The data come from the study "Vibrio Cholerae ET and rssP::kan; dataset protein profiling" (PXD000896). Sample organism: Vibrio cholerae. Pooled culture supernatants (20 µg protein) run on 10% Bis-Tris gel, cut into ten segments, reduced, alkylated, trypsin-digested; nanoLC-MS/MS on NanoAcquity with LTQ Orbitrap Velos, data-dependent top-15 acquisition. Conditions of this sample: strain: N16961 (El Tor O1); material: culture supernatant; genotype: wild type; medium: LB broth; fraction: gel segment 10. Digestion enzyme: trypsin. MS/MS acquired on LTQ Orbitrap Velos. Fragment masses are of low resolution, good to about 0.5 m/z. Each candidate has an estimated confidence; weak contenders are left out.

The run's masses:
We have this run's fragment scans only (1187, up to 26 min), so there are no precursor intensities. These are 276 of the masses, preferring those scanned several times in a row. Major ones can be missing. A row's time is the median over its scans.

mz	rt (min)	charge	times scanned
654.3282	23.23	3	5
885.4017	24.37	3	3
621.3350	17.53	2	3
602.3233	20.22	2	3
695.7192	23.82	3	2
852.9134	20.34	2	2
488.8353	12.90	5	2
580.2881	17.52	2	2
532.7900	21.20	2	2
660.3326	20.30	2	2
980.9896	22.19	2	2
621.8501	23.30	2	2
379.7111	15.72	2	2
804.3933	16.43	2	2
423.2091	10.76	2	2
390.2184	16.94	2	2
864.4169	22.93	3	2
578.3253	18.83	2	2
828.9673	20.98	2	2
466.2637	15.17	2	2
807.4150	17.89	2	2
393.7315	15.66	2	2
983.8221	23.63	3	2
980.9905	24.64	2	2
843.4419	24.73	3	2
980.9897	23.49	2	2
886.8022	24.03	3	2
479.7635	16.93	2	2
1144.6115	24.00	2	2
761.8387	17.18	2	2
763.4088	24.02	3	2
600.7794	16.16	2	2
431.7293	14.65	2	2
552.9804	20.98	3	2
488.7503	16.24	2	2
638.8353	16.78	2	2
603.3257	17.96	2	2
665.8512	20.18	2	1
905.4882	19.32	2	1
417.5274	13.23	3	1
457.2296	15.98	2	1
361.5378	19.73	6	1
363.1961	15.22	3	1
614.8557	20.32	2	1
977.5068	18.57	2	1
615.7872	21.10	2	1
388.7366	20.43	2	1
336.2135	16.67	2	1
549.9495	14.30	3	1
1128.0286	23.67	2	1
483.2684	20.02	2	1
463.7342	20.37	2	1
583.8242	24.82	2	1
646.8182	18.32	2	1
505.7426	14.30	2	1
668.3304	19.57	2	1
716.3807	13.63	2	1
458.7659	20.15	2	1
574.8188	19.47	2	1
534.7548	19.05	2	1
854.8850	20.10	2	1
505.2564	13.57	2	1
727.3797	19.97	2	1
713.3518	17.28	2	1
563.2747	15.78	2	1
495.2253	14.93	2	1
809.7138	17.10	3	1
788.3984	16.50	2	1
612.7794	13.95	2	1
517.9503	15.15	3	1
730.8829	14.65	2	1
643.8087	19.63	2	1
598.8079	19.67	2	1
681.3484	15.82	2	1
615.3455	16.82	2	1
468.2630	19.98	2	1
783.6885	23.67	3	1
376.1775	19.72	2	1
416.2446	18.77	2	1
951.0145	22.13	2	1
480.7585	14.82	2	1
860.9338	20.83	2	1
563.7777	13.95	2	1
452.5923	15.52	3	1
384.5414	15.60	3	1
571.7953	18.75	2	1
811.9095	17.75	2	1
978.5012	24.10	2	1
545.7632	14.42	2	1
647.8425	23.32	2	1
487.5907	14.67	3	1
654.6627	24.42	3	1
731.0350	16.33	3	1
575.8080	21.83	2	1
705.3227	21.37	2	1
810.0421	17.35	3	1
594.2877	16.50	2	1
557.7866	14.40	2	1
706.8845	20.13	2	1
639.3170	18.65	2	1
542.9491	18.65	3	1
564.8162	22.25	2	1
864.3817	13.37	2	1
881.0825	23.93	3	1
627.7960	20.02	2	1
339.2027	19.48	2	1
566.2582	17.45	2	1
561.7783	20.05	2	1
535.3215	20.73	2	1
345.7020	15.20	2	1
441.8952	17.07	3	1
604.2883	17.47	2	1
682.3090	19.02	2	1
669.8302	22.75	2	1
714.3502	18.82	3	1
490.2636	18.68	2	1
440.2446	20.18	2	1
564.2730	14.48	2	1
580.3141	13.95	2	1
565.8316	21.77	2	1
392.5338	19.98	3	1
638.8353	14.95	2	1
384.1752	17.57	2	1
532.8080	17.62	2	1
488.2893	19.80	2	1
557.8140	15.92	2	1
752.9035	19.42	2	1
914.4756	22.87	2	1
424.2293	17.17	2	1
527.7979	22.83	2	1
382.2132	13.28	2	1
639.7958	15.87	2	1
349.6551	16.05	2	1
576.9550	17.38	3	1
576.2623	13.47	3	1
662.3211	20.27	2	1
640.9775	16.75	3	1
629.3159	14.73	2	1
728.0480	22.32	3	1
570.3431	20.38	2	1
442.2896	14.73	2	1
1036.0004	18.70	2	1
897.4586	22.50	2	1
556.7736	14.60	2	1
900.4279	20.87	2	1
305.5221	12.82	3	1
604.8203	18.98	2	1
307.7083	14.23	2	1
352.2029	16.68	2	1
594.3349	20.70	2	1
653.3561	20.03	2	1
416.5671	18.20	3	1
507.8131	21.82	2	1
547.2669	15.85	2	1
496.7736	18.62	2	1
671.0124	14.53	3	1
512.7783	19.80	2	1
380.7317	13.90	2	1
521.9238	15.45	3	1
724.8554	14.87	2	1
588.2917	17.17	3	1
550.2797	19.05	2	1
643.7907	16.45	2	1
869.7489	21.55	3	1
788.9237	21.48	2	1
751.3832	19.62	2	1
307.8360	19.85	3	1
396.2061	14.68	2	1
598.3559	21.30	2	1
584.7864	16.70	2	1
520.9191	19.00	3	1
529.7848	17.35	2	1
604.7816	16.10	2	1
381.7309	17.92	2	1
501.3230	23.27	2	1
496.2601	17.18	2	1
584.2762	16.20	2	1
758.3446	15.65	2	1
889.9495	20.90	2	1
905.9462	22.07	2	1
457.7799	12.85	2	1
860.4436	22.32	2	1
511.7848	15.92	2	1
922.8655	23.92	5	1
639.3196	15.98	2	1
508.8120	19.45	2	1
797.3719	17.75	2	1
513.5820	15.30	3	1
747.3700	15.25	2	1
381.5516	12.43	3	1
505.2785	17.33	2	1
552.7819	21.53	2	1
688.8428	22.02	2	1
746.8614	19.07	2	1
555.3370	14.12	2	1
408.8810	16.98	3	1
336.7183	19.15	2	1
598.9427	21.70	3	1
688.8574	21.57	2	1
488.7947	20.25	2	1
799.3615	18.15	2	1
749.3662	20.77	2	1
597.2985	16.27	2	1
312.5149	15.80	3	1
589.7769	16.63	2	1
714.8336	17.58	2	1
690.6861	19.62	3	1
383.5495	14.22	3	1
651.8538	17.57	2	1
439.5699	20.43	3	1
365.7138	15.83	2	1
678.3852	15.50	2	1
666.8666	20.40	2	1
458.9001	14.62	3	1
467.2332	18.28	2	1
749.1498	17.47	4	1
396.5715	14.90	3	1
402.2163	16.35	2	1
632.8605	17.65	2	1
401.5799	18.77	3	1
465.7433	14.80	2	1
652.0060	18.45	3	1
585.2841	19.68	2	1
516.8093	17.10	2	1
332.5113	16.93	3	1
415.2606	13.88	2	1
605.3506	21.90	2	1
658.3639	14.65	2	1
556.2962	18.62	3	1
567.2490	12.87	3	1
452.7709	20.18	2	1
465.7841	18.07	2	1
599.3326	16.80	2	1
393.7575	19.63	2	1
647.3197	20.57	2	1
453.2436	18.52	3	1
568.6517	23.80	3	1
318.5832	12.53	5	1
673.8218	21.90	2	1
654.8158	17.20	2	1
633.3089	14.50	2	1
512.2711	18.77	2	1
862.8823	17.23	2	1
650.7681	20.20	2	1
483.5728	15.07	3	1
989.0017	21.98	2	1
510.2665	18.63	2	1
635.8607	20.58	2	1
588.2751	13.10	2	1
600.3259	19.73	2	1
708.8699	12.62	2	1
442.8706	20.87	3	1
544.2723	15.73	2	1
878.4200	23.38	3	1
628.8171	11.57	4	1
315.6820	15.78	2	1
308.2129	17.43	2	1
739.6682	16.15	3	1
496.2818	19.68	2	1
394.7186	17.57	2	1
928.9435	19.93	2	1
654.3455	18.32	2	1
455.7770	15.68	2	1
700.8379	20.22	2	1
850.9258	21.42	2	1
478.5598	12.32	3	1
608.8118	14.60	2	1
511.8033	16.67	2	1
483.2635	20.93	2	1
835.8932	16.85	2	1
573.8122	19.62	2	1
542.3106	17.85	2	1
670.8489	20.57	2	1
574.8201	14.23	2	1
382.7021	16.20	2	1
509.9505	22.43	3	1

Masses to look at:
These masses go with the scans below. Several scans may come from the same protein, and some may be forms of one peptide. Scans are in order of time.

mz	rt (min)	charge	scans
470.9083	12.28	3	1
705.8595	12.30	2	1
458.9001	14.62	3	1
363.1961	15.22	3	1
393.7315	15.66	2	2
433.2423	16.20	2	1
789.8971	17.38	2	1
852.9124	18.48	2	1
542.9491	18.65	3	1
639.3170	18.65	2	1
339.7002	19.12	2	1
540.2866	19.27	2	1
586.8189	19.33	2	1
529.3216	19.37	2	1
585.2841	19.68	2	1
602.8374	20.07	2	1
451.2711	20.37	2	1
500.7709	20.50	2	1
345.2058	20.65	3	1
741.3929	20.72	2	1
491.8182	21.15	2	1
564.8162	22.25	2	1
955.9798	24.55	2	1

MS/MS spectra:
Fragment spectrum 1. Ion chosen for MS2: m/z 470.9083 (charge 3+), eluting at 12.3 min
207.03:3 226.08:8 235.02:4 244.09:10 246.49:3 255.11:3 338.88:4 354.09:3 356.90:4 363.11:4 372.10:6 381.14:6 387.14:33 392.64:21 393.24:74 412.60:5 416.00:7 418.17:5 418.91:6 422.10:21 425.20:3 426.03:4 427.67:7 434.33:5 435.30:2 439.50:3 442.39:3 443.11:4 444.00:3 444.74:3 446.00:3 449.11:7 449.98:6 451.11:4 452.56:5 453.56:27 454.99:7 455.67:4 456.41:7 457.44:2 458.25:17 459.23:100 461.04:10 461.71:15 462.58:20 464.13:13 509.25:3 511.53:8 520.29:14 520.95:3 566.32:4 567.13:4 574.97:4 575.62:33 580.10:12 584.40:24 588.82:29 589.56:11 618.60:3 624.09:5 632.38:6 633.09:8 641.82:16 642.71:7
Top hit: FSHVTNTDKHPK, high
Peak assignments:
207.03 3 ?
226.08 8 y2-H2O
235.02 4 b2
244.09 10 y2
246.49 3 ?
255.11 3 ?
338.88 4 ?
354.09 3 ?
356.90 4 ?
363.11 4 ?
372.10 6 b3
381.14 6 y3
387.14 33 ?
392.64 21 ?
393.24 74 y10+++
412.60 5 ?
416.00 7 ?
418.17 5 ?
418.91 6 ?
422.10 21 y11+++
425.20 3 ?
426.03 4 ?
427.67 7 ?
434.33 5 ?
435.30 2 ?
439.50 3 ?
442.39 3 ?
443.11 4 ?
444.00 3 ?
444.74 3 ?
446.00 3 ?
449.11 7 ?
449.98 6 ?
451.11 4 ?
452.56 5 ?
453.56 27 ?
454.99 7 ?
455.67 4 ?
456.41 7 ?
457.44 2 ?
458.25 17 ?
459.23 100 ?
461.04 10 ?
461.71 15 ?
462.58 20 ?
464.13 13 ?
509.25 3 y4
511.53 8 ?
520.29 14 y9++
520.95 3 ?
566.32 4 ?
567.13 4 ?
574.97 4 ?
575.62 33 ?
580.10 12 ?
584.40 24 b10++
588.82 29 y10++
589.56 11 ?
618.60 3 ?
624.09 5 ?
632.38 6 ?
633.09 8 b11++
641.82 16 ?
642.71 7 ?

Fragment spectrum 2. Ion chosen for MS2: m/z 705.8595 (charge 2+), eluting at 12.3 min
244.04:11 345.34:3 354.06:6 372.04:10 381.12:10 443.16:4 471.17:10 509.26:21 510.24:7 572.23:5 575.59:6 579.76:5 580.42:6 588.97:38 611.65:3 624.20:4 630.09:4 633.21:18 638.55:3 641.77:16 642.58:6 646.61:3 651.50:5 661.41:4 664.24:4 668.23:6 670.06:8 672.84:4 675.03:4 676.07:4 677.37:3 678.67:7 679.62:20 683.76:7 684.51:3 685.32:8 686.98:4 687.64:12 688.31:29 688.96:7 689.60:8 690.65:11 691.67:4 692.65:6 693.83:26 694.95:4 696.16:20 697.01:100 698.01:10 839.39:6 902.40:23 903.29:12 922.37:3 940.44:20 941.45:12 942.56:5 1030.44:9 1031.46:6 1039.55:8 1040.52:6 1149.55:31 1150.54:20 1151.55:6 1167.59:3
Same neutral mass as scan 1, at another charge and at about the same time. Shared peaks include that scan's b3, y2, y3, y4 and y10++.
Top hit: FSHVTNTDKHPK, high
Peak assignments:
244.04 11 y2
345.34 3 ?
354.06 6 b3-H2O
372.04 10 b3
381.12 10 y3
443.16 4 a4
471.17 10 b4
509.26 21 y4
510.24 7 y4 M+1
572.23 5 b5
575.59 6 ?
579.76 5 ?
580.42 6 ?
588.97 38 y10++
611.65 3 ?
624.20 4 y5
630.09 4 ?
633.21 18 ?
638.55 3 ?
641.77 16 ?
642.58 6 ?
646.61 3 ?
651.50 5 ?
661.41 4 ?
664.24 4 ?
668.23 6 b6-H2O
670.06 8 ?
672.84 4 ?
675.03 4 ?
676.07 4 ?
677.37 3 ?
678.67 7 ?
679.62 20 ?
683.76 7 ?
684.51 3 ?
685.32 8 ?
686.98 4 ?
687.64 12 ?
688.31 29 ?
688.96 7 ?
689.60 8 ?
690.65 11 ?
691.67 4 ?
692.65 6 ?
693.83 26 ?
694.95 4 ?
696.16 20 ?
697.01 100 precursor-H2O++
698.01 10 ?
839.39 6 y7
902.40 23 b8
903.29 12 b8 M+1
922.37 3 y8-H2O
940.44 20 y8
941.45 12 y8 M+1
942.56 5 ?
1030.44 9 b9
1031.46 6 b9 M+1
1039.55 8 y9
1040.52 6 y9 M+1
1149.55 31 b10-H2O
1150.54 20 b10-H2O M+1
1151.55 6 ?
1167.59 3 b10

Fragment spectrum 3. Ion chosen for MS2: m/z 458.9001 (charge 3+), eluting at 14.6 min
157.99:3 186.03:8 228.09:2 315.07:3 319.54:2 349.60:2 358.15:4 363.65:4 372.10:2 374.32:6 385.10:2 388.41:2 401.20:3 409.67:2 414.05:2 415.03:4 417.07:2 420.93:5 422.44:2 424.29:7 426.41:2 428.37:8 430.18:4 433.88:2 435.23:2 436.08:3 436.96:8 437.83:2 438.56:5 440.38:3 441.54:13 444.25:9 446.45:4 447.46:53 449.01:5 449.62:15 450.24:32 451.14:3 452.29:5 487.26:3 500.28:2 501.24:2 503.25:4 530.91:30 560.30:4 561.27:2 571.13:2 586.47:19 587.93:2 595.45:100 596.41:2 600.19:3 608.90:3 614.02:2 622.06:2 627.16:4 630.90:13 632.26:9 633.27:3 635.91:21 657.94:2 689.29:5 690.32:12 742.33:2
Top hit: NAESNKVEELNK, high
Peak assignments:
157.99 3 ?
186.03 8 b2
228.09 2 ?
315.07 3 b3
319.54 2 ?
349.60 2 ?
358.15 4 ?
363.65 4 ?
372.10 2 ?
374.32 6 y3
385.10 2 ?
388.41 2 ?
401.20 3 ?
409.67 2 ?
414.05 2 ?
415.03 4 ?
417.07 2 ?
420.93 5 ?
422.44 2 ?
424.29 7 ?
426.41 2 ?
428.37 8 ?
430.18 4 y7++
433.88 2 ?
435.23 2 ?
436.08 3 ?
436.96 8 ?
437.83 2 ?
438.56 5 ?
440.38 3 ?
441.54 13 ?
444.25 9 ?
446.45 4 ?
447.46 53 ?
449.01 5 ?
449.62 15 ?
450.24 32 ?
451.14 3 ?
452.29 5 ?
487.26 3 y8++
500.28 2 ?
501.24 2 ?
503.25 4 y4
530.91 30 y9++
560.30 4 ?
561.27 2 ?
571.13 2 ?
586.47 19 y10-H2O++
587.93 2 ?
595.45 100 y10++
596.41 2 ?
600.19 3 ?
608.90 3 ?
614.02 2 ?
622.06 2 ?
627.16 4 ?
630.90 13 y11++
632.26 9 y5
633.27 3 y5 M+1
635.91 21 ?
657.94 2 ?
689.29 5 ?
690.32 12 ?
742.33 2 ?

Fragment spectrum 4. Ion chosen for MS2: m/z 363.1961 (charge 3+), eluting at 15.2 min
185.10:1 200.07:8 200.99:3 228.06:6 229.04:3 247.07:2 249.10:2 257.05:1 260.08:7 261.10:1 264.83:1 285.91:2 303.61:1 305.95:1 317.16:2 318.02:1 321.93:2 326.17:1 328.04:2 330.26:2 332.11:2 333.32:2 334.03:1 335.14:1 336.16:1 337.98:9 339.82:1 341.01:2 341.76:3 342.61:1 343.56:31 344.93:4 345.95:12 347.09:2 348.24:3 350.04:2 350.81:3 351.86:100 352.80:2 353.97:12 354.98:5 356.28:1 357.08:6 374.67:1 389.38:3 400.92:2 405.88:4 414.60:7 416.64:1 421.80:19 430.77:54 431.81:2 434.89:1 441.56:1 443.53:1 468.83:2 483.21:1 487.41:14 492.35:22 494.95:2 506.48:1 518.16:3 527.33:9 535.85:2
Top hit: NIRADEELK, high
Peak assignments:
185.10 1 ?
200.07 8 a2
200.99 3 ?
228.06 6 ?
229.04 3 ?
247.07 2 ?
249.10 2 ?
257.05 1 ?
260.08 7 y2
261.10 1 ?
264.83 1 ?
285.91 2 ?
303.61 1 ?
305.95 1 ?
317.16 2 ?
318.02 1 ?
321.93 2 ?
326.17 1 ?
328.04 2 ?
330.26 2 ?
332.11 2 ?
333.32 2 ?
334.03 1 ?
335.14 1 ?
336.16 1 ?
337.98 9 ?
339.82 1 ?
341.01 2 ?
341.76 3 ?
342.61 1 ?
343.56 31 y6-H2O++
344.93 4 ?
345.95 12 ?
347.09 2 ?
348.24 3 ?
350.04 2 ?
350.81 3 ?
351.86 100 ?
352.80 2 ?
353.97 12 ?
354.98 5 ?
356.28 1 ?
357.08 6 ?
374.67 1 ?
389.38 3 ?
400.92 2 ?
405.88 4 ?
414.60 7 b7++
416.64 1 ?
421.80 19 y7-H2O++
430.77 54 y7++
431.81 2 ?
434.89 1 ?
441.56 1 ?
443.53 1 ?
468.83 2 ?
483.21 1 ?
487.41 14 y8++
492.35 22 ?
494.95 2 ?
506.48 1 ?
518.16 3 y4
527.33 9 ?
535.85 2 ?

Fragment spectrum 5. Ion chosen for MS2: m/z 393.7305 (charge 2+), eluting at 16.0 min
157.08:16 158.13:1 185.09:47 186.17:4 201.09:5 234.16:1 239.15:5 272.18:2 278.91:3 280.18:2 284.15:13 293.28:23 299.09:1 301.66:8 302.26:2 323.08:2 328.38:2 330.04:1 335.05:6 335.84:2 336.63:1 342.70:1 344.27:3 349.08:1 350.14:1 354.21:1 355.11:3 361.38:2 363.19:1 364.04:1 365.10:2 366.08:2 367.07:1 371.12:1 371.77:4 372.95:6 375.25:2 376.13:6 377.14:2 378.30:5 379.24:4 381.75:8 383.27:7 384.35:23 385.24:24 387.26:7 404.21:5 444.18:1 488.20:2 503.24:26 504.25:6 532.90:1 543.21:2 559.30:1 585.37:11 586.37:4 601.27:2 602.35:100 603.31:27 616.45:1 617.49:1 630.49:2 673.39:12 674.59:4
Top hit: IAVVC[Carbamidomethyl]PK, medium
Peak assignments:
157.08 16 a2
158.13 1 ?
185.09 47 b2
186.17 4 ?
201.09 5 ?
234.16 1 ?
239.15 5 ?
272.18 2 ?
278.91 3 ?
280.18 2 ?
284.15 13 b3
293.28 23 ?
299.09 1 ?
301.66 8 y5++
302.26 2 ?
323.08 2 ?
328.38 2 ?
330.04 1 ?
335.05 6 ?
335.84 2 ?
336.63 1 ?
342.70 1 ?
344.27 3 ?
349.08 1 ?
350.14 1 ?
354.21 1 ?
355.11 3 ?
361.38 2 ?
363.19 1 ?
364.04 1 ?
365.10 2 ?
366.08 2 ?
367.07 1 ?
371.12 1 ?
371.77 4 ?
372.95 6 ?
375.25 2 ?
376.13 6 ?
377.14 2 ?
378.30 5 ?
379.24 4 ?
381.75 8 ?
383.27 7 b4
384.35 23 ?
385.24 24 ?
387.26 7 y3-NH3
404.21 5 y3
444.18 1 ?
488.20 2 ?
503.24 26 y4
504.25 6 y4 M+1
532.90 1 ?
543.21 2 ?
559.30 1 ?
585.37 11 y5-NH3
586.37 4 y5-NH3 M+1
601.27 2 ?
602.35 100 y5
603.31 27 y5 M+1
616.45 1 ?
617.49 1 ?
630.49 2 ?
673.39 12 y6
674.59 4 ?

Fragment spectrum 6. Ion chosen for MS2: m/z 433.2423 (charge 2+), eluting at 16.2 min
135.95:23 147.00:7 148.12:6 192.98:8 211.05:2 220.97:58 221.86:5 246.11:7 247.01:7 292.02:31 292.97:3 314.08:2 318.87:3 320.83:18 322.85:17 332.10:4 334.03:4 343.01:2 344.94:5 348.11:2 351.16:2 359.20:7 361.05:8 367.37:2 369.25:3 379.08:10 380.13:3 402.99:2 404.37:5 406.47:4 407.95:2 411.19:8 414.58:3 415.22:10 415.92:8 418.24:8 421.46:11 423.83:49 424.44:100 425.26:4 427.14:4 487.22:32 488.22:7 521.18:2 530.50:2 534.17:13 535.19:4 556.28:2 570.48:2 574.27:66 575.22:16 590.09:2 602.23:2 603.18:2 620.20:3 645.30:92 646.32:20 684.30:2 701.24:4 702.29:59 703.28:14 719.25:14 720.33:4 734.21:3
Top hit: YGASGALVK, high
Peak assignments:
135.95 23 ?
147.00 7 y1
148.12 6 ?
192.98 8 a2
211.05 2 ?
220.97 58 b2
221.86 5 ?
246.11 7 y2
247.01 7 ?
292.02 31 b3
292.97 3 ?
314.08 2 ?
318.87 3 ?
320.83 18 ?
322.85 17 ?
332.10 4 ?
334.03 4 ?
343.01 2 ?
344.94 5 ?
348.11 2 ?
351.16 2 ?
359.20 7 y3
361.05 8 b4-H2O
367.37 2 ?
369.25 3 ?
379.08 10 b4
380.13 3 b4 M+1
402.99 2 ?
404.37 5 ?
406.47 4 ?
407.95 2 ?
411.19 8 ?
414.58 3 ?
415.22 10 ?
415.92 8 ?
418.24 8 ?
421.46 11 ?
423.83 49 ?
424.44 100 precursor-H2O++
425.26 4 ?
427.14 4 ?
487.22 32 y5
488.22 7 y5 M+1
521.18 2 ?
530.50 2 ?
534.17 13 ?
535.19 4 ?
556.28 2 y6-H2O
570.48 2 ?
574.27 66 y6
575.22 16 y6 M+1
590.09 2 ?
602.23 2 b7-H2O
603.18 2 ?
620.20 3 b7
645.30 92 y7
646.32 20 y7 M+1
684.30 2 y8-H2O
701.24 4 b8-H2O
702.29 59 y8
703.28 14 y8 M+1
719.25 14 b8
720.33 4 b8 M+1
734.21 3 ?

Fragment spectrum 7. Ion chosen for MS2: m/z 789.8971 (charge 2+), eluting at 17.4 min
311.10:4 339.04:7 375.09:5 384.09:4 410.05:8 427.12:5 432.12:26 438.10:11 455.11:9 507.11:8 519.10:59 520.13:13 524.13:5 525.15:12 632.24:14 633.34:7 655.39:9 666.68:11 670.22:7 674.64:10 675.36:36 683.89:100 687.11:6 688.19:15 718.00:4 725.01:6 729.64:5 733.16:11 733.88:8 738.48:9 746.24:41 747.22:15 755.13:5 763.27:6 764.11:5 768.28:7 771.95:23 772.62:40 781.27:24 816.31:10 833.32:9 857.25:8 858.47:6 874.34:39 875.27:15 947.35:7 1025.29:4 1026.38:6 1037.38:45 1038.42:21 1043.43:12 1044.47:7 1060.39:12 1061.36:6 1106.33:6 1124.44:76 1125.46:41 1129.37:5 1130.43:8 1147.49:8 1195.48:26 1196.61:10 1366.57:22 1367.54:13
Top hit: LVGNASYQNLSGGGGGK, high
Peak assignments:
311.10 4 ?
339.04 7 ?
375.09 5 y5
384.09 4 b4
410.05 8 ?
427.12 5 a5
432.12 26 y6
438.10 11 b5-NH3
455.11 9 b5
507.11 8 ?
519.10 59 y7
520.13 13 y7 M+1
524.13 5 b6-H2O
525.15 12 b6-NH3
632.24 14 y8
633.34 7 y8 M+1
655.39 9 y14++
666.68 11 ?
670.22 7 ?
674.64 10 ?
675.36 36 ?
683.89 100 y15++
687.11 6 b7-H2O
688.19 15 b7-NH3
718.00 4 ?
725.01 6 ?
729.64 5 ?
733.16 11 ?
733.88 8 ?
738.48 9 ?
746.24 41 y9
747.22 15 y9 M+1
755.13 5 ?
763.27 6 ?
764.11 5 ?
768.28 7 ?
771.95 23 ?
772.62 40 ?
781.27 24 ?
816.31 10 b8-NH3
833.32 9 b8
857.25 8 y10-NH3
858.47 6 ?
874.34 39 y10
875.27 15 y10 M+1
947.35 7 b9
1025.29 4 ?
1026.38 6 ?
1037.38 45 y11
1038.42 21 y11 M+1
1043.43 12 b10-NH3
1044.47 7 b10-NH3 M+1
1060.39 12 b10
1061.36 6 b10 M+1
1106.33 6 ?
1124.44 76 y12
1125.46 41 y12 M+1
1129.37 5 b11-H2O
1130.43 8 b11-NH3
1147.49 8 b11
1195.48 26 y13
1196.61 10 y13 M+1
1366.57 22 y15
1367.54 13 y15 M+1

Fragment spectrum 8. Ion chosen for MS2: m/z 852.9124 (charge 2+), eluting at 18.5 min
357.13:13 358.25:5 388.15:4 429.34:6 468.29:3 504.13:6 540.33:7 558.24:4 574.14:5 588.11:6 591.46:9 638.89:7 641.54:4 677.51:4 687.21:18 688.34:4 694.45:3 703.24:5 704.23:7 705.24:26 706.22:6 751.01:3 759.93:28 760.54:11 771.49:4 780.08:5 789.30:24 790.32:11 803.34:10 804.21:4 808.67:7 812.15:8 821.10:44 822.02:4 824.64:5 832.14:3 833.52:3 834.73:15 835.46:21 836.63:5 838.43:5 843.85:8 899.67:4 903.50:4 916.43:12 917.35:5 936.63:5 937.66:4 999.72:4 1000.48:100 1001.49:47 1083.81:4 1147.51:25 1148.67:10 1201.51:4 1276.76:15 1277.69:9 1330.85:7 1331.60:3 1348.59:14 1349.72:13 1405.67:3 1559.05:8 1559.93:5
Top hit: VSLEEM[Oxidation]PNPTSM[Oxidation]PIK, high
Peak assignments:
357.13 13 y3
358.25 5 ?
388.15 4 ?
429.34 6 b4
468.29 3 ?
504.13 6 y4
540.33 7 b5-H2O
558.24 4 b5
574.14 5 ?
588.11 6 ?
591.46 9 y5
638.89 7 y11++
641.54 4 ?
677.51 4 ?
687.21 18 b6-H2O
688.34 4 b6-H2O M+1
694.45 3 ?
703.24 5 ?
704.23 7 ?
705.24 26 b6
706.22 6 b6 M+1
751.01 3 ?
759.93 28 y13++
760.54 11 ?
771.49 4 y7-H2O
780.08 5 ?
789.30 24 y7
790.32 11 y7 M+1
803.34 10 y14++
804.21 4 ?
808.67 7 ?
812.15 8 ?
821.10 44 ?
822.02 4 ?
824.64 5 ?
832.14 3 ?
833.52 3 ?
834.73 15 ?
835.46 21 ?
836.63 5 ?
838.43 5 ?
843.85 8 precursor-H2O++
899.67 4 ?
903.50 4 y8
916.43 12 b8
917.35 5 b8 M+1
936.63 5 ?
937.66 4 ?
999.72 4 ?
1000.48 100 y9
1001.49 47 y9 M+1
1083.81 4 ?
1147.51 25 y10
1148.67 10 y10 M+1
1201.51 4 b11
1276.76 15 y11
1277.69 9 y11 M+1
1330.85 7 ?
1331.60 3 ?
1348.59 14 b12
1349.72 13 b12 M+1
1405.67 3 y12
1559.05 8 ?
1559.93 5 ?

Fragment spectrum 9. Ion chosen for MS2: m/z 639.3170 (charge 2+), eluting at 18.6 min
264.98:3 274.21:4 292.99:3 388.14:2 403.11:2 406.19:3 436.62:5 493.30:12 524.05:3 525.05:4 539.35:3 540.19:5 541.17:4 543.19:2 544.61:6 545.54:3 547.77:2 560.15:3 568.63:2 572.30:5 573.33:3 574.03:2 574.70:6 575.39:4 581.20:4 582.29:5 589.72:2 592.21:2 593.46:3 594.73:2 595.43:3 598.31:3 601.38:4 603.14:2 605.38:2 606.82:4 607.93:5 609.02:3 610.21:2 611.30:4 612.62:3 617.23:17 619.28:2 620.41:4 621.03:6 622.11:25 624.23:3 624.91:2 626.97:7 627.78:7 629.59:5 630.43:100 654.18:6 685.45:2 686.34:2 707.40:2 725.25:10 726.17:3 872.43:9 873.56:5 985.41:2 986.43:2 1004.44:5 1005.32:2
Top hit: EYLFANHEVR, high
Peak assignments:
264.98 3 a2
274.21 4 y2
292.99 3 b2
388.14 2 b3-H2O
403.11 2 y3
406.19 3 b3
436.62 5 ?
493.30 12 y8++
524.05 3 ?
525.05 4 ?
539.35 3 ?
540.19 5 y4
541.17 4 ?
543.19 2 ?
544.61 6 ?
545.54 3 ?
547.77 2 ?
560.15 3 ?
568.63 2 ?
572.30 5 ?
573.33 3 ?
574.03 2 ?
574.70 6 ?
575.39 4 ?
581.20 4 ?
582.29 5 ?
589.72 2 ?
592.21 2 ?
593.46 3 ?
594.73 2 ?
595.43 3 ?
598.31 3 ?
601.38 4 ?
603.14 2 ?
605.38 2 ?
606.82 4 ?
607.93 5 ?
609.02 3 ?
610.21 2 ?
611.30 4 ?
612.62 3 ?
617.23 17 ?
619.28 2 ?
620.41 4 ?
621.03 6 ?
622.11 25 ?
624.23 3 b5
624.91 2 ?
626.97 7 ?
627.78 7 ?
629.59 5 ?
630.43 100 precursor-H2O++
654.18 6 ?
685.45 2 ?
686.34 2 ?
707.40 2 ?
725.25 10 y6
726.17 3 y6 M+1
872.43 9 y7
873.56 5 y7 M+1
985.41 2 ?
986.43 2 b8-H2O
1004.44 5 b8
1005.32 2 b8 M+1

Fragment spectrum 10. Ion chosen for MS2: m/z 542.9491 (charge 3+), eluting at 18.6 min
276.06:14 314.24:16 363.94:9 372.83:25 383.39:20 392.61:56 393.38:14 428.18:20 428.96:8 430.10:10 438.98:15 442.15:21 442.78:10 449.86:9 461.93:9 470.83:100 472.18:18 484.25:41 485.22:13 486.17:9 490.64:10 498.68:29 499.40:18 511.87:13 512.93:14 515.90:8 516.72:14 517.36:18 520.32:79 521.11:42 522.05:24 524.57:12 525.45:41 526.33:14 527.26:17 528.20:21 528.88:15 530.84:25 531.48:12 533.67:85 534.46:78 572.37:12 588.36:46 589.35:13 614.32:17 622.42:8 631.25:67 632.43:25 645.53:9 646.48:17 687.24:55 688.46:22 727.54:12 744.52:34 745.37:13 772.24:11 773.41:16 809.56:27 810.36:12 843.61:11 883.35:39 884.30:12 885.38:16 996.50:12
Top hit: NRDSDVPVIFTHAR, high
Peak assignments:
276.06 14 ?
314.24 16 ?
363.94 9 ?
372.83 25 y6++
383.39 20 y3
392.61 56 b7++
393.38 14 ?
428.18 20 ?
428.96 8 ?
430.10 10 ?
438.98 15 ?
442.15 21 b8++
442.78 10 ?
449.86 9 ?
461.93 9 ?
470.83 100 y8++
472.18 18 ?
484.25 41 y4
485.22 13 y4 M+1
486.17 9 ?
490.64 10 ?
498.68 29 b9++
499.40 18 ?
511.87 13 ?
512.93 14 ?
515.90 8 ?
516.72 14 ?
517.36 18 ?
520.32 79 y9++
521.11 42 ?
522.05 24 ?
524.57 12 ?
525.45 41 ?
526.33 14 ?
527.26 17 ?
528.20 21 ?
528.88 15 ?
530.84 25 ?
531.48 12 ?
533.67 85 ?
534.46 78 ?
572.37 12 b10++
588.36 46 b5
589.35 13 b5 M+1
614.32 17 ?
622.42 8 ?
631.25 67 y5
632.43 25 y5 M+1
645.53 9 ?
646.48 17 ?
687.24 55 b6
688.46 22 ?
727.54 12 ?
744.52 34 y6
745.37 13 y6 M+1
772.24 11 ?
773.41 16 ?
809.56 27 ?
810.36 12 ?
843.61 11 y7
883.35 39 b8
884.30 12 b8 M+1
885.38 16 ?
996.50 12 b9

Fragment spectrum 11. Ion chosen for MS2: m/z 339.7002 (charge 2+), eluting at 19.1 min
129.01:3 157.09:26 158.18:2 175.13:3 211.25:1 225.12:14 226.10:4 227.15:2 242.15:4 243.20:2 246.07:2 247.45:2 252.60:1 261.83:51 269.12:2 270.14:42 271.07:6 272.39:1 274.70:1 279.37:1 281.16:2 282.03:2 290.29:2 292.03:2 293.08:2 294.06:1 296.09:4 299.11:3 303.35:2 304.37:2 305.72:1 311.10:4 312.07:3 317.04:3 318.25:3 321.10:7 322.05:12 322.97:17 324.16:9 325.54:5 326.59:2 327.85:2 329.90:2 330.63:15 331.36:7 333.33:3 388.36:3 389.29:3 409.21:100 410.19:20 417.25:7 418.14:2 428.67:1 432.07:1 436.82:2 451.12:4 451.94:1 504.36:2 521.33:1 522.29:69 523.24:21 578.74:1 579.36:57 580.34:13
Top hit: no peptide assigned

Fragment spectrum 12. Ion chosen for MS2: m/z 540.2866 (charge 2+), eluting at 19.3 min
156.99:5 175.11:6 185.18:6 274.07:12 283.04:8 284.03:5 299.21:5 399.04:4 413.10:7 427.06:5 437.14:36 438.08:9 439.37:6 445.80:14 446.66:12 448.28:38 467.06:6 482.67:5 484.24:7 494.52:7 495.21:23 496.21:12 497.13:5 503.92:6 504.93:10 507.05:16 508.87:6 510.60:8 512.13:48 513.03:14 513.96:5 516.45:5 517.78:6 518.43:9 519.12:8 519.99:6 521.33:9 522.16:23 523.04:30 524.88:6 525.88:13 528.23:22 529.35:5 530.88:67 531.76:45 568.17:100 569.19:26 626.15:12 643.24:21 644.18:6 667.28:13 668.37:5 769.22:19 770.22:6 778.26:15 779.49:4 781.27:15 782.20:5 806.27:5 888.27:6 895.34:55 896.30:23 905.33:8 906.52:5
Top hit: AINNVMYVR, high
Peak assignments:
156.99 5 ?
175.11 6 y1
185.18 6 b2
274.07 12 y2
283.04 8 ?
284.03 5 ?
299.21 5 b3
399.04 4 ?
413.10 7 b4
427.06 5 ?
437.14 36 y3
438.08 9 y3 M+1
439.37 6 ?
445.80 14 ?
446.66 12 ?
448.28 38 y7++
467.06 6 ?
482.67 5 ?
484.24 7 a5
494.52 7 ?
495.21 23 b5-NH3
496.21 12 ?
497.13 5 ?
503.92 6 ?
504.93 10 y8++
507.05 16 ?
508.87 6 ?
510.60 8 ?
512.13 48 b5
513.03 14 b5 M+1
513.96 5 ?
516.45 5 ?
517.78 6 ?
518.43 9 ?
519.12 8 ?
519.99 6 ?
521.33 9 ?
522.16 23 ?
523.04 30 ?
524.88 6 ?
525.88 13 ?
528.23 22 ?
529.35 5 ?
530.88 67 precursor-H2O++
531.76 45 ?
568.17 100 y4
569.19 26 y4 M+1
626.15 12 b6-NH3
643.24 21 b6
644.18 6 b6 M+1
667.28 13 y5
668.37 5 y5 M+1
769.22 19 ?
770.22 6 ?
778.26 15 a7
779.49 4 ?
781.27 15 y6
782.20 5 y6 M+1
806.27 5 b7
888.27 6 b8-NH3
895.34 55 y7
896.30 23 y7 M+1
905.33 8 b8
906.52 5 b8 M+1

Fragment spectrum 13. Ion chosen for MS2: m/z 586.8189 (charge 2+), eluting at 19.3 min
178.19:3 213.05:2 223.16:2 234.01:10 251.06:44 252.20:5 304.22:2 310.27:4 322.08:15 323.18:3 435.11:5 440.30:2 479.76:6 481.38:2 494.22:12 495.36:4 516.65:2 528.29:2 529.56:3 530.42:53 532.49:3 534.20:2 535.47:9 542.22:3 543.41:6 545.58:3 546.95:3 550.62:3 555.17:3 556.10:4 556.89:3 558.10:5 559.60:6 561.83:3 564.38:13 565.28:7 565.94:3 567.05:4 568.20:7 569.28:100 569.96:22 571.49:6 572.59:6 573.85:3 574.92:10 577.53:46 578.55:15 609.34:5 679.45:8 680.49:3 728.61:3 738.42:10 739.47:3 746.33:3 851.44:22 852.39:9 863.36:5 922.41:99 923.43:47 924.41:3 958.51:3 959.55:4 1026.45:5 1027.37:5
Top hit: LHALEDALYK, high
Peak assignments:
178.19 3 ?
213.05 2 ?
223.16 2 a2
234.01 10 b2-NH3
251.06 44 b2
252.20 5 ?
304.22 2 b3-H2O
310.27 4 y2
322.08 15 b3
323.18 3 ?
435.11 5 b4
440.30 2 ?
479.76 6 ?
481.38 2 ?
494.22 12 y4
495.36 4 y4 M+1
516.65 2 ?
528.29 2 ?
529.56 3 ?
530.42 53 y9++
532.49 3 ?
534.20 2 ?
535.47 9 ?
542.22 3 ?
543.41 6 ?
545.58 3 ?
546.95 3 ?
550.62 3 ?
555.17 3 ?
556.10 4 ?
556.89 3 ?
558.10 5 ?
559.60 6 ?
561.83 3 ?
564.38 13 b5
565.28 7 ?
565.94 3 ?
567.05 4 ?
568.20 7 ?
569.28 100 ?
569.96 22 ?
571.49 6 ?
572.59 6 ?
573.85 3 ?
574.92 10 ?
577.53 46 precursor-H2O++
578.55 15 ?
609.34 5 y5
679.45 8 b6
680.49 3 b6 M+1
728.61 3 ?
738.42 10 y6
739.47 3 y6 M+1
746.33 3 ?
851.44 22 y7
852.39 9 y7 M+1
863.36 5 b8
922.41 99 y8
923.43 47 y8 M+1
924.41 3 ?
958.51 3 ?
959.55 4 ?
1026.45 5 b9
1027.37 5 ?

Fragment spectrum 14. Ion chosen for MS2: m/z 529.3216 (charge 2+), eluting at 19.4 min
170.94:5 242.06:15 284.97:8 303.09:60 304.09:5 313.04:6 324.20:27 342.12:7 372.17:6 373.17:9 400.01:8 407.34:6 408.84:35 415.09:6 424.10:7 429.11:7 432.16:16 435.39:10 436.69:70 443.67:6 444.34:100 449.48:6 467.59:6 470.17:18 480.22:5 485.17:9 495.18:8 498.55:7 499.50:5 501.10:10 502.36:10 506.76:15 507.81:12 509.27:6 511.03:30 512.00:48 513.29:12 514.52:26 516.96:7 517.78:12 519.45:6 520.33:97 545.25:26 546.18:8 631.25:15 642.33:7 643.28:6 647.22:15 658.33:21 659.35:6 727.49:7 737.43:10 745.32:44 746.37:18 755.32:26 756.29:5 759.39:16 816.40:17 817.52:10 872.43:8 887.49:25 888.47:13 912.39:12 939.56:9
Top hit: GIAASLLEKR, high
Peak assignments:
170.94 5 b2
242.06 15 b3
284.97 8 ?
303.09 60 y2
304.09 5 ?
313.04 6 b4
324.20 27 ?
342.12 7 ?
372.17 6 a5
373.17 9 y6++
400.01 8 ?
407.34 6 ?
408.84 35 y7++
415.09 6 y3-NH3
424.10 7 ?
429.11 7 ?
432.16 16 y3
435.39 10 ?
436.69 70 ?
443.67 6 ?
444.34 100 y8++
449.48 6 ?
467.59 6 ?
470.17 18 ?
480.22 5 ?
485.17 9 ?
495.18 8 b6-H2O
498.55 7 ?
499.50 5 ?
501.10 10 ?
502.36 10 ?
506.76 15 ?
507.81 12 ?
509.27 6 ?
511.03 30 ?
512.00 48 ?
513.29 12 b6
514.52 26 ?
516.96 7 ?
517.78 12 ?
519.45 6 ?
520.33 97 precursor-H2O++
545.25 26 y4
546.18 8 y4 M+1
631.25 15 ?
642.33 7 ?
643.28 6 ?
647.22 15 ?
658.33 21 y5
659.35 6 y5 M+1
727.49 7 ?
737.43 10 b8-H2O
745.32 44 y6
746.37 18 y6 M+1
755.32 26 b8
756.29 5 b8 M+1
759.39 16 ?
816.40 17 y7
817.52 10 y7 M+1
872.43 8 ?
887.49 25 y8
888.47 13 y8 M+1
912.39 12 ?
939.56 9 ?

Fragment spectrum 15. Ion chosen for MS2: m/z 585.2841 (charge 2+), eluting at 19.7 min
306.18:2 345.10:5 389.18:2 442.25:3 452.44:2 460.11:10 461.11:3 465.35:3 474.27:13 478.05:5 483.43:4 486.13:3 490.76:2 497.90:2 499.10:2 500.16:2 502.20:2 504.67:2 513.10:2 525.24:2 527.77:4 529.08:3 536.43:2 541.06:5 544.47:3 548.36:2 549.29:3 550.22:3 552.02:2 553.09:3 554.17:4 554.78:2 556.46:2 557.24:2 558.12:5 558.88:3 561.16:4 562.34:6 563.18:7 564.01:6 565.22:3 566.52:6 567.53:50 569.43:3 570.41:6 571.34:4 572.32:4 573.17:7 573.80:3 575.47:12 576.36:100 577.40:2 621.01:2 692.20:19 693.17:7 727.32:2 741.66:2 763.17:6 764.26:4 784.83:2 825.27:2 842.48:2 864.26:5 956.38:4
Top hit: FGTTATMDLGR, high
Peak assignments:
306.18 2 ?
345.10 5 y3
389.18 2 ?
442.25 3 ?
452.44 2 ?
460.11 10 y4
461.11 3 y4 M+1
465.35 3 ?
474.27 13 y9-H2O++
478.05 5 b5
483.43 4 ?
486.13 3 ?
490.76 2 ?
497.90 2 ?
499.10 2 ?
500.16 2 ?
502.20 2 ?
504.67 2 ?
513.10 2 ?
525.24 2 ?
527.77 4 ?
529.08 3 ?
536.43 2 ?
541.06 5 ?
544.47 3 ?
548.36 2 ?
549.29 3 ?
550.22 3 ?
552.02 2 ?
553.09 3 ?
554.17 4 ?
554.78 2 ?
556.46 2 ?
557.24 2 ?
558.12 5 ?
558.88 3 ?
561.16 4 b6-H2O
562.34 6 ?
563.18 7 ?
564.01 6 ?
565.22 3 ?
566.52 6 ?
567.53 50 ?
569.43 3 ?
570.41 6 ?
571.34 4 ?
572.32 4 ?
573.17 7 y5-H2O
573.80 3 ?
575.47 12 ?
576.36 100 precursor-H2O++
577.40 2 ?
621.01 2 ?
692.20 19 y6
693.17 7 y6 M+1
727.32 2 ?
741.66 2 ?
763.17 6 y7
764.26 4 ?
784.83 2 ?
825.27 2 b8
842.48 2 ?
864.26 5 y8
956.38 4 ?

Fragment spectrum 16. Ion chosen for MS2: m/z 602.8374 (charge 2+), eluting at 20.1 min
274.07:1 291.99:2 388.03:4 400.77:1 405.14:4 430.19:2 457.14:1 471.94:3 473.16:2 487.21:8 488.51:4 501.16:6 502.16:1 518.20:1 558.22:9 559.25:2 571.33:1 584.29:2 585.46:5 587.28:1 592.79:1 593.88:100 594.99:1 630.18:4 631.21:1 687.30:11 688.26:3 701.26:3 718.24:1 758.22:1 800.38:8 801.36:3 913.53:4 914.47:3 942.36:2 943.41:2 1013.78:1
Top hit: QYIIEAGGVVR, high
Peak assignments:
274.07 1 ?
291.99 2 b2
388.03 4 b3-NH3
400.77 1 ?
405.14 4 b3
430.19 2 y4
457.14 1 ?
471.94 3 ?
473.16 2 ?
487.21 8 y5
488.51 4 ?
501.16 6 b4-NH3
502.16 1 b4-NH3 M+1
518.20 1 ?
558.22 9 y6
559.25 2 y6 M+1
571.33 1 ?
584.29 2 ?
585.46 5 ?
587.28 1 ?
592.79 1 ?
593.88 100 precursor-H2O++
594.99 1 ?
630.18 4 b5-NH3
631.21 1 b5-NH3 M+1
687.30 11 y7
688.26 3 y7 M+1
701.26 3 b6-NH3
718.24 1 ?
758.22 1 ?
800.38 8 y8
801.36 3 y8 M+1
913.53 4 ?
914.47 3 ?
942.36 2 ?
943.41 2 ?
1013.78 1 ?

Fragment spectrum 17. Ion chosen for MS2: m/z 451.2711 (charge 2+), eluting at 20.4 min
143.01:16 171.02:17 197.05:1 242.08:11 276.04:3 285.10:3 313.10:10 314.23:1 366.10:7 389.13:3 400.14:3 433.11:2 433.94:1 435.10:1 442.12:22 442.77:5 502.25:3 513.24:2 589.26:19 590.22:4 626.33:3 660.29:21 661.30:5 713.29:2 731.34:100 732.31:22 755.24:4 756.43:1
Compared with scan 14, this peptide measures about 156.10 Da lighter. Recurring here: that scan's b2, b3, b4, b6 and b8. Shifted by that mass: scan 14's y3 to 276.04 (y2 here), y4 to 389.13 (y3 here), y5 to 502.25 (y4 here), y6 to 589.26 (y5 here), y7 to 660.29 (y6 here).
Top hit: GIAASLLEK, high
Peak assignments:
143.01 16 a2
171.02 17 b2
197.05 1 ?
242.08 11 b3
276.04 3 y2
285.10 3 a4
313.10 10 b4
314.23 1 ?
366.10 7 y7++
389.13 3 y3
400.14 3 b5
433.11 2 ?
433.94 1 ?
435.10 1 ?
442.12 22 precursor-H2O++
442.77 5 ?
502.25 3 y4
513.24 2 b6
589.26 19 y5
590.22 4 y5 M+1
626.33 3 b7
660.29 21 y6
661.30 5 y6 M+1
713.29 2 y7-H2O
731.34 100 y7
732.31 22 y7 M+1
755.24 4 b8
756.43 1 b8 M+1

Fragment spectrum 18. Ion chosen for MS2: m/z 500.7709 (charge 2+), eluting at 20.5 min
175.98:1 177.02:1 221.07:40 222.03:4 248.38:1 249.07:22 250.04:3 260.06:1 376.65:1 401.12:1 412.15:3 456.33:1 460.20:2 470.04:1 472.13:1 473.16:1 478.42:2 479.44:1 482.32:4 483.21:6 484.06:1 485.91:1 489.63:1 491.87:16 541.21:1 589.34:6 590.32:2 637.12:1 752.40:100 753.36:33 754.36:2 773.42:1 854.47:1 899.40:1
Top hit: TFYETVLK, high
Peak assignments:
175.98 1 ?
177.02 1 ?
221.07 40 a2
222.03 4 ?
248.38 1 ?
249.07 22 b2
250.04 3 ?
260.06 1 ?
376.65 1 ?
401.12 1 ?
412.15 3 b3
456.33 1 ?
460.20 2 ?
470.04 1 ?
472.13 1 ?
473.16 1 ?
478.42 2 ?
479.44 1 ?
482.32 4 ?
483.21 6 ?
484.06 1 ?
485.91 1 ?
489.63 1 ?
491.87 16 precursor-H2O++
541.21 1 ?
589.34 6 y5
590.32 2 y5 M+1
637.12 1 ?
752.40 100 y6
753.36 33 y6 M+1
754.36 2 ?
773.42 1 ?
854.47 1 ?
899.40 1 ?

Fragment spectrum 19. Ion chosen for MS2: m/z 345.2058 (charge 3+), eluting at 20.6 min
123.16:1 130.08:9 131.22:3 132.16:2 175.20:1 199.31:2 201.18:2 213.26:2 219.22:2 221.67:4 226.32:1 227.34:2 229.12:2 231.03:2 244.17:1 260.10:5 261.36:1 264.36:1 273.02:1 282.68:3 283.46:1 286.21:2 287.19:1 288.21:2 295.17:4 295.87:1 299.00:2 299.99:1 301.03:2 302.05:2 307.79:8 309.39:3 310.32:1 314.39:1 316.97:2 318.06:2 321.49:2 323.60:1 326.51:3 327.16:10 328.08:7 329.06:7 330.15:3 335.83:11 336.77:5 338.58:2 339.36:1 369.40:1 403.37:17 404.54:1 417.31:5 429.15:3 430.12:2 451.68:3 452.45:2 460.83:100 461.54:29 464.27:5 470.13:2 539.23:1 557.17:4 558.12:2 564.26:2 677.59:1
Top hit: LDKIFERL, high
Peak assignments:
123.16 1 ?
130.08 9 ?
131.22 3 ?
132.16 2 ?
175.20 1 ?
199.31 2 ?
201.18 2 a2
213.26 2 ?
219.22 2 ?
221.67 4 ?
226.32 1 ?
227.34 2 ?
229.12 2 b2
231.03 2 ?
244.17 1 ?
260.10 5 ?
261.36 1 ?
264.36 1 ?
273.02 1 ?
282.68 3 y4++
283.46 1 ?
286.21 2 ?
287.19 1 ?
288.21 2 ?
295.17 4 ?
295.87 1 ?
299.00 2 ?
299.99 1 ?
301.03 2 ?
302.05 2 ?
307.79 8 y7+++
309.39 3 b5++
310.32 1 ?
314.39 1 ?
316.97 2 ?
318.06 2 ?
321.49 2 ?
323.60 1 ?
326.51 3 ?
327.16 10 ?
328.08 7 ?
329.06 7 ?
330.15 3 ?
335.83 11 ?
336.77 5 ?
338.58 2 ?
339.36 1 ?
369.40 1 ?
403.37 17 y6++
404.54 1 ?
417.31 5 y3
429.15 3 ?
430.12 2 ?
451.68 3 ?
452.45 2 ?
460.83 100 y7++
461.54 29 ?
464.27 5 ?
470.13 2 ?
539.23 1 ?
557.17 4 ?
558.12 2 ?
564.26 2 ?
677.59 1 ?

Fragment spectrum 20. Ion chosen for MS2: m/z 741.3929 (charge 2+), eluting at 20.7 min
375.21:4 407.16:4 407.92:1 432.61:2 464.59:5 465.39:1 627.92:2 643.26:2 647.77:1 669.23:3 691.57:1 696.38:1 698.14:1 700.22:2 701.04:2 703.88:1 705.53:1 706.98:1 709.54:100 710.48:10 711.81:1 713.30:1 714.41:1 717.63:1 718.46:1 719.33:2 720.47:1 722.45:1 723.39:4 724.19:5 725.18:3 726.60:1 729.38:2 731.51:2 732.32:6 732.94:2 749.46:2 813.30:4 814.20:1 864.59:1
Top hit: ILIVDDFSTM[Oxidation]RR, fairly high
Peak assignments:
375.21 4 ?
407.16 4 y6++
407.92 1 ?
432.61 2 ?
464.59 5 ?
465.39 1 ?
627.92 2 ?
643.26 2 ?
647.77 1 ?
669.23 3 b6
691.57 1 ?
696.38 1 ?
698.14 1 ?
700.22 2 ?
701.04 2 ?
703.88 1 ?
705.53 1 ?
706.98 1 ?
709.54 100 ?
710.48 10 ?
711.81 1 ?
713.30 1 ?
714.41 1 ?
717.63 1 ?
718.46 1 ?
719.33 2 ?
720.47 1 ?
722.45 1 ?
723.39 4 ?
724.19 5 ?
725.18 3 ?
726.60 1 ?
729.38 2 ?
731.51 2 ?
732.32 6 precursor-H2O++
732.94 2 ?
749.46 2 ?
813.30 4 y6
814.20 1 y6 M+1
864.59 1 ?

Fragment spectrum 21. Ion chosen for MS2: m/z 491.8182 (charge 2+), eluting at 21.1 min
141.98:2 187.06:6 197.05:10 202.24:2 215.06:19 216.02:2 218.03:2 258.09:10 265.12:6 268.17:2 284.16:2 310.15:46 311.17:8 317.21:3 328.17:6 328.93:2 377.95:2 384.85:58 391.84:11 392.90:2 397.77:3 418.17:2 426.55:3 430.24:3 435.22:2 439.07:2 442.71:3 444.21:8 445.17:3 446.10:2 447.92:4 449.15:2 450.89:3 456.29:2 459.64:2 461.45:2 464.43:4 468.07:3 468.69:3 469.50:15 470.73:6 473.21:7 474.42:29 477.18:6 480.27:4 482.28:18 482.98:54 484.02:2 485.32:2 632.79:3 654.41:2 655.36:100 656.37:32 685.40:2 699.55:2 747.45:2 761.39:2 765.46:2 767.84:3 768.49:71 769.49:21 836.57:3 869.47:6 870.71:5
Top hit: ITLPQIVAK, high
Peak assignments:
141.98 2 ?
187.06 6 a2
197.05 10 b2-H2O
202.24 2 ?
215.06 19 b2
216.02 2 ?
218.03 2 y2
258.09 10 ?
265.12 6 ?
268.17 2 ?
284.16 2 ?
310.15 46 b3-H2O
311.17 8 ?
317.21 3 y3
328.17 6 b3
328.93 2 ?
377.95 2 ?
384.85 58 y7++
391.84 11 ?
392.90 2 ?
397.77 3 ?
418.17 2 ?
426.55 3 ?
430.24 3 y4
435.22 2 y8++
439.07 2 ?
442.71 3 ?
444.21 8 ?
445.17 3 ?
446.10 2 ?
447.92 4 ?
449.15 2 ?
450.89 3 ?
456.29 2 ?
459.64 2 ?
461.45 2 ?
464.43 4 ?
468.07 3 ?
468.69 3 ?
469.50 15 ?
470.73 6 ?
473.21 7 ?
474.42 29 ?
477.18 6 ?
480.27 4 ?
482.28 18 ?
482.98 54 precursor-H2O++
484.02 2 ?
485.32 2 ?
632.79 3 ?
654.41 2 ?
655.36 100 y6
656.37 32 y6 M+1
685.40 2 ?
699.55 2 ?
747.45 2 b7-H2O
761.39 2 ?
765.46 2 b7
767.84 3 ?
768.49 71 y7
769.49 21 y7 M+1
836.57 3 b8
869.47 6 y8
870.71 5 ?

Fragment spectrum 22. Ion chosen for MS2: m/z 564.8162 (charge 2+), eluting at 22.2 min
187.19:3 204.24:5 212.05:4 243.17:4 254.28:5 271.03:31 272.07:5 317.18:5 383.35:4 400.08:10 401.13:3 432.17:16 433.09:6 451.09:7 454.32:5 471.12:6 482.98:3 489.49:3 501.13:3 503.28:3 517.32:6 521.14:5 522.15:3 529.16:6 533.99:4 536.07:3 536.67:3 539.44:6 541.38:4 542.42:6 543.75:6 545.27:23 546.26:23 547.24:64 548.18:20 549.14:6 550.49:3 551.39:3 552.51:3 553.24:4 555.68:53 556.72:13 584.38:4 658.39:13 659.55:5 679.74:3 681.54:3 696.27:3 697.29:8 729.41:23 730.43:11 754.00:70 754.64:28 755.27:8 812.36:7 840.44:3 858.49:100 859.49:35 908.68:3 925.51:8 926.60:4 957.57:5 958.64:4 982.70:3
Top hit: NGVEALLDIGK, high
Peak assignments:
187.19 3 ?
204.24 5 ?
212.05 4 ?
243.17 4 a3
254.28 5 ?
271.03 31 b3
272.07 5 ?
317.18 5 y3
383.35 4 ?
400.08 10 b4
401.13 3 b4 M+1
432.17 16 y4
433.09 6 y4 M+1
451.09 7 ?
454.32 5 ?
471.12 6 b5
482.98 3 ?
489.49 3 ?
501.13 3 ?
503.28 3 ?
517.32 6 ?
521.14 5 ?
522.15 3 ?
529.16 6 ?
533.99 4 ?
536.07 3 ?
536.67 3 ?
539.44 6 ?
541.38 4 ?
542.42 6 ?
543.75 6 ?
545.27 23 y5
546.26 23 ?
547.24 64 ?
548.18 20 ?
549.14 6 ?
550.49 3 ?
551.39 3 ?
552.51 3 ?
553.24 4 ?
555.68 53 precursor-H2O++
556.72 13 ?
584.38 4 b6
658.39 13 y6
659.55 5 y6 M+1
679.74 3 ?
681.54 3 ?
696.27 3 ?
697.29 8 b7
729.41 23 y7
730.43 11 y7 M+1
754.00 70 ?
754.64 28 ?
755.27 8 ?
812.36 7 b8
840.44 3 y8-H2O
858.49 100 y8
859.49 35 y8 M+1
908.68 3 ?
925.51 8 b9
926.60 4 b9 M+1
957.57 5 y9
958.64 4 y9 M+1
982.70 3 ?

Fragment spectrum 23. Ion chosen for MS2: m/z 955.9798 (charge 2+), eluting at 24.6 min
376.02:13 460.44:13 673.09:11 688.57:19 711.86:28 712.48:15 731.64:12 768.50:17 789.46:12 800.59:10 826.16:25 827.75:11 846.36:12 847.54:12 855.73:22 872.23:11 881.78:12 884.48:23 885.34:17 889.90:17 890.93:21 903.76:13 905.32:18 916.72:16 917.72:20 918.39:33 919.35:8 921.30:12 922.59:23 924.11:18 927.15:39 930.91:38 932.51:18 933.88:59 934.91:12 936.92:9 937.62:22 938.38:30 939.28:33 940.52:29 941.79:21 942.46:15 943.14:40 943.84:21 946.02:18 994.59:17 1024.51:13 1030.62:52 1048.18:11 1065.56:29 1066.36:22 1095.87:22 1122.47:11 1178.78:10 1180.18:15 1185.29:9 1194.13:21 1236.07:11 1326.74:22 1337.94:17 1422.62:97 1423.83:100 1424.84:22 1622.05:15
Top hit: IFDLPFLFEDVDAVDR, high
Peak assignments:
376.02 13 b3
460.44 13 ?
673.09 11 ?
688.57 19 ?
711.86 28 y12++
712.48 15 ?
731.64 12 ?
768.50 17 y13++
789.46 12 y7
800.59 10 ?
826.16 25 y14++
827.75 11 ?
846.36 12 b7
847.54 12 ?
855.73 22 ?
872.23 11 ?
881.78 12 ?
884.48 23 ?
885.34 17 ?
889.90 17 ?
890.93 21 ?
903.76 13 ?
905.32 18 ?
916.72 16 ?
917.72 20 ?
918.39 33 y8
919.35 8 y8 M+1
921.30 12 ?
922.59 23 ?
924.11 18 ?
927.15 39 ?
930.91 38 ?
932.51 18 ?
933.88 59 ?
934.91 12 ?
936.92 9 ?
937.62 22 ?
938.38 30 ?
939.28 33 ?
940.52 29 ?
941.79 21 ?
942.46 15 ?
943.14 40 ?
943.84 21 ?
946.02 18 ?
994.59 17 ?
1024.51 13 ?
1030.62 52 ?
1048.18 11 ?
1065.56 29 y9
1066.36 22 y9 M+1
1095.87 22 ?
1122.47 11 b9
1178.78 10 y10
1180.18 15 ?
1185.29 9 ?
1194.13 21 ?
1236.07 11 ?
1326.74 22 ?
1337.94 17 ?
1422.62 97 y12
1423.83 100 ?
1424.84 22 ?
1622.05 15 ?

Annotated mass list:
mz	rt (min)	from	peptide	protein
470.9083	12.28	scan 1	FSHVTNTDKHPK	dctP
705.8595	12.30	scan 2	FSHVTNTDKHPK	dctP
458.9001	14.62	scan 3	NAESNKVEELNK	dctP
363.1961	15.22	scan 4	NIRADEELK	VC_2065
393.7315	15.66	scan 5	IAVVC[Carbamidomethyl]PK (uncertain)	mdh, if the peptide is right
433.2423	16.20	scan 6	YGASGALVK	VOC family protein (A0A544BXJ7)
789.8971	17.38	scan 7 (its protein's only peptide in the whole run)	LVGNASYQNLSGGGGGK	Tripartite tricarboxylate transporter substrate binding protein (A0A544BR90) (rests on one peptide)
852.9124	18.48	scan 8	VSLEEM[Oxidation]PNPTSM[Oxidation]PIK	VOC family protein (A0A544BXJ7)
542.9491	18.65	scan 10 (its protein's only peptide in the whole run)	NRDSDVPVIFTHAR	Competence protein ComFB (A0A085PNQ3) (rests on one peptide)
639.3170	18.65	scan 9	EYLFANHEVR	Flagella assembly protein FlgT (A0A0F2TTM6)
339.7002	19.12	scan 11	unknown	-
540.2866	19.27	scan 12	AINNVMYVR	Flagella assembly protein FlgT (A0A0F2TTM6)
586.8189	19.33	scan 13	LHALEDALYK	Flagella assembly protein FlgT (A0A0F2TTM6)
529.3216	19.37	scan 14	GIAASLLEKR	dctP
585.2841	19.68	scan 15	FGTTATMDLGR	Flagella assembly protein FlgT (A0A0F2TTM6)
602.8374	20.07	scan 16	QYIIEAGGVVR	dctP
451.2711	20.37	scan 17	GIAASLLEK	dctP
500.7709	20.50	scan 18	TFYETVLK	VOC family protein (A0A544BXJ7)
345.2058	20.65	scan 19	LDKIFERL	VC_2065
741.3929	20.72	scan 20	ILIVDDFSTM[Oxidation]RR	VC_2065
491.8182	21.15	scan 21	ITLPQIVAK	Flagella assembly protein FlgT (A0A0F2TTM6)
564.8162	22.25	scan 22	NGVEALLDIGK	mdh
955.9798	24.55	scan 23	IFDLPFLFEDVDAVDR	dctP

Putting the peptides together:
- Scans 1, 2, 3, 14, 16, 17 and 23: 6 peptides of C4-dicarboxylate-binding periplasmic protein DctP (dctP, Q9KQR9). These scans cover residues 33-54, 107-122 and 271-293 of its 332 residues.
- Scans 4, 19 and 20: 3 peptides of Chemotaxis protein CheY-3 (VC_2065, Q9KQD5). These scans cover residues 11-22, 74-82 and 123-130 of its 130 residues.
- Scans 6, 8 and 18: 3 peptides of VOC family protein (FLM02_15095, A0A544BXJ7). These scans cover residues 21-43 and 54-62 of its 126 residues.
- Scans 9, 12, 13, 15 and 21: 5 peptides of Flagella assembly protein FlgT (BC353_00930, A0A0F2TTM6). These scans cover residues 43-52, 77-86, 95-103 and 289-308 of its 377 residues.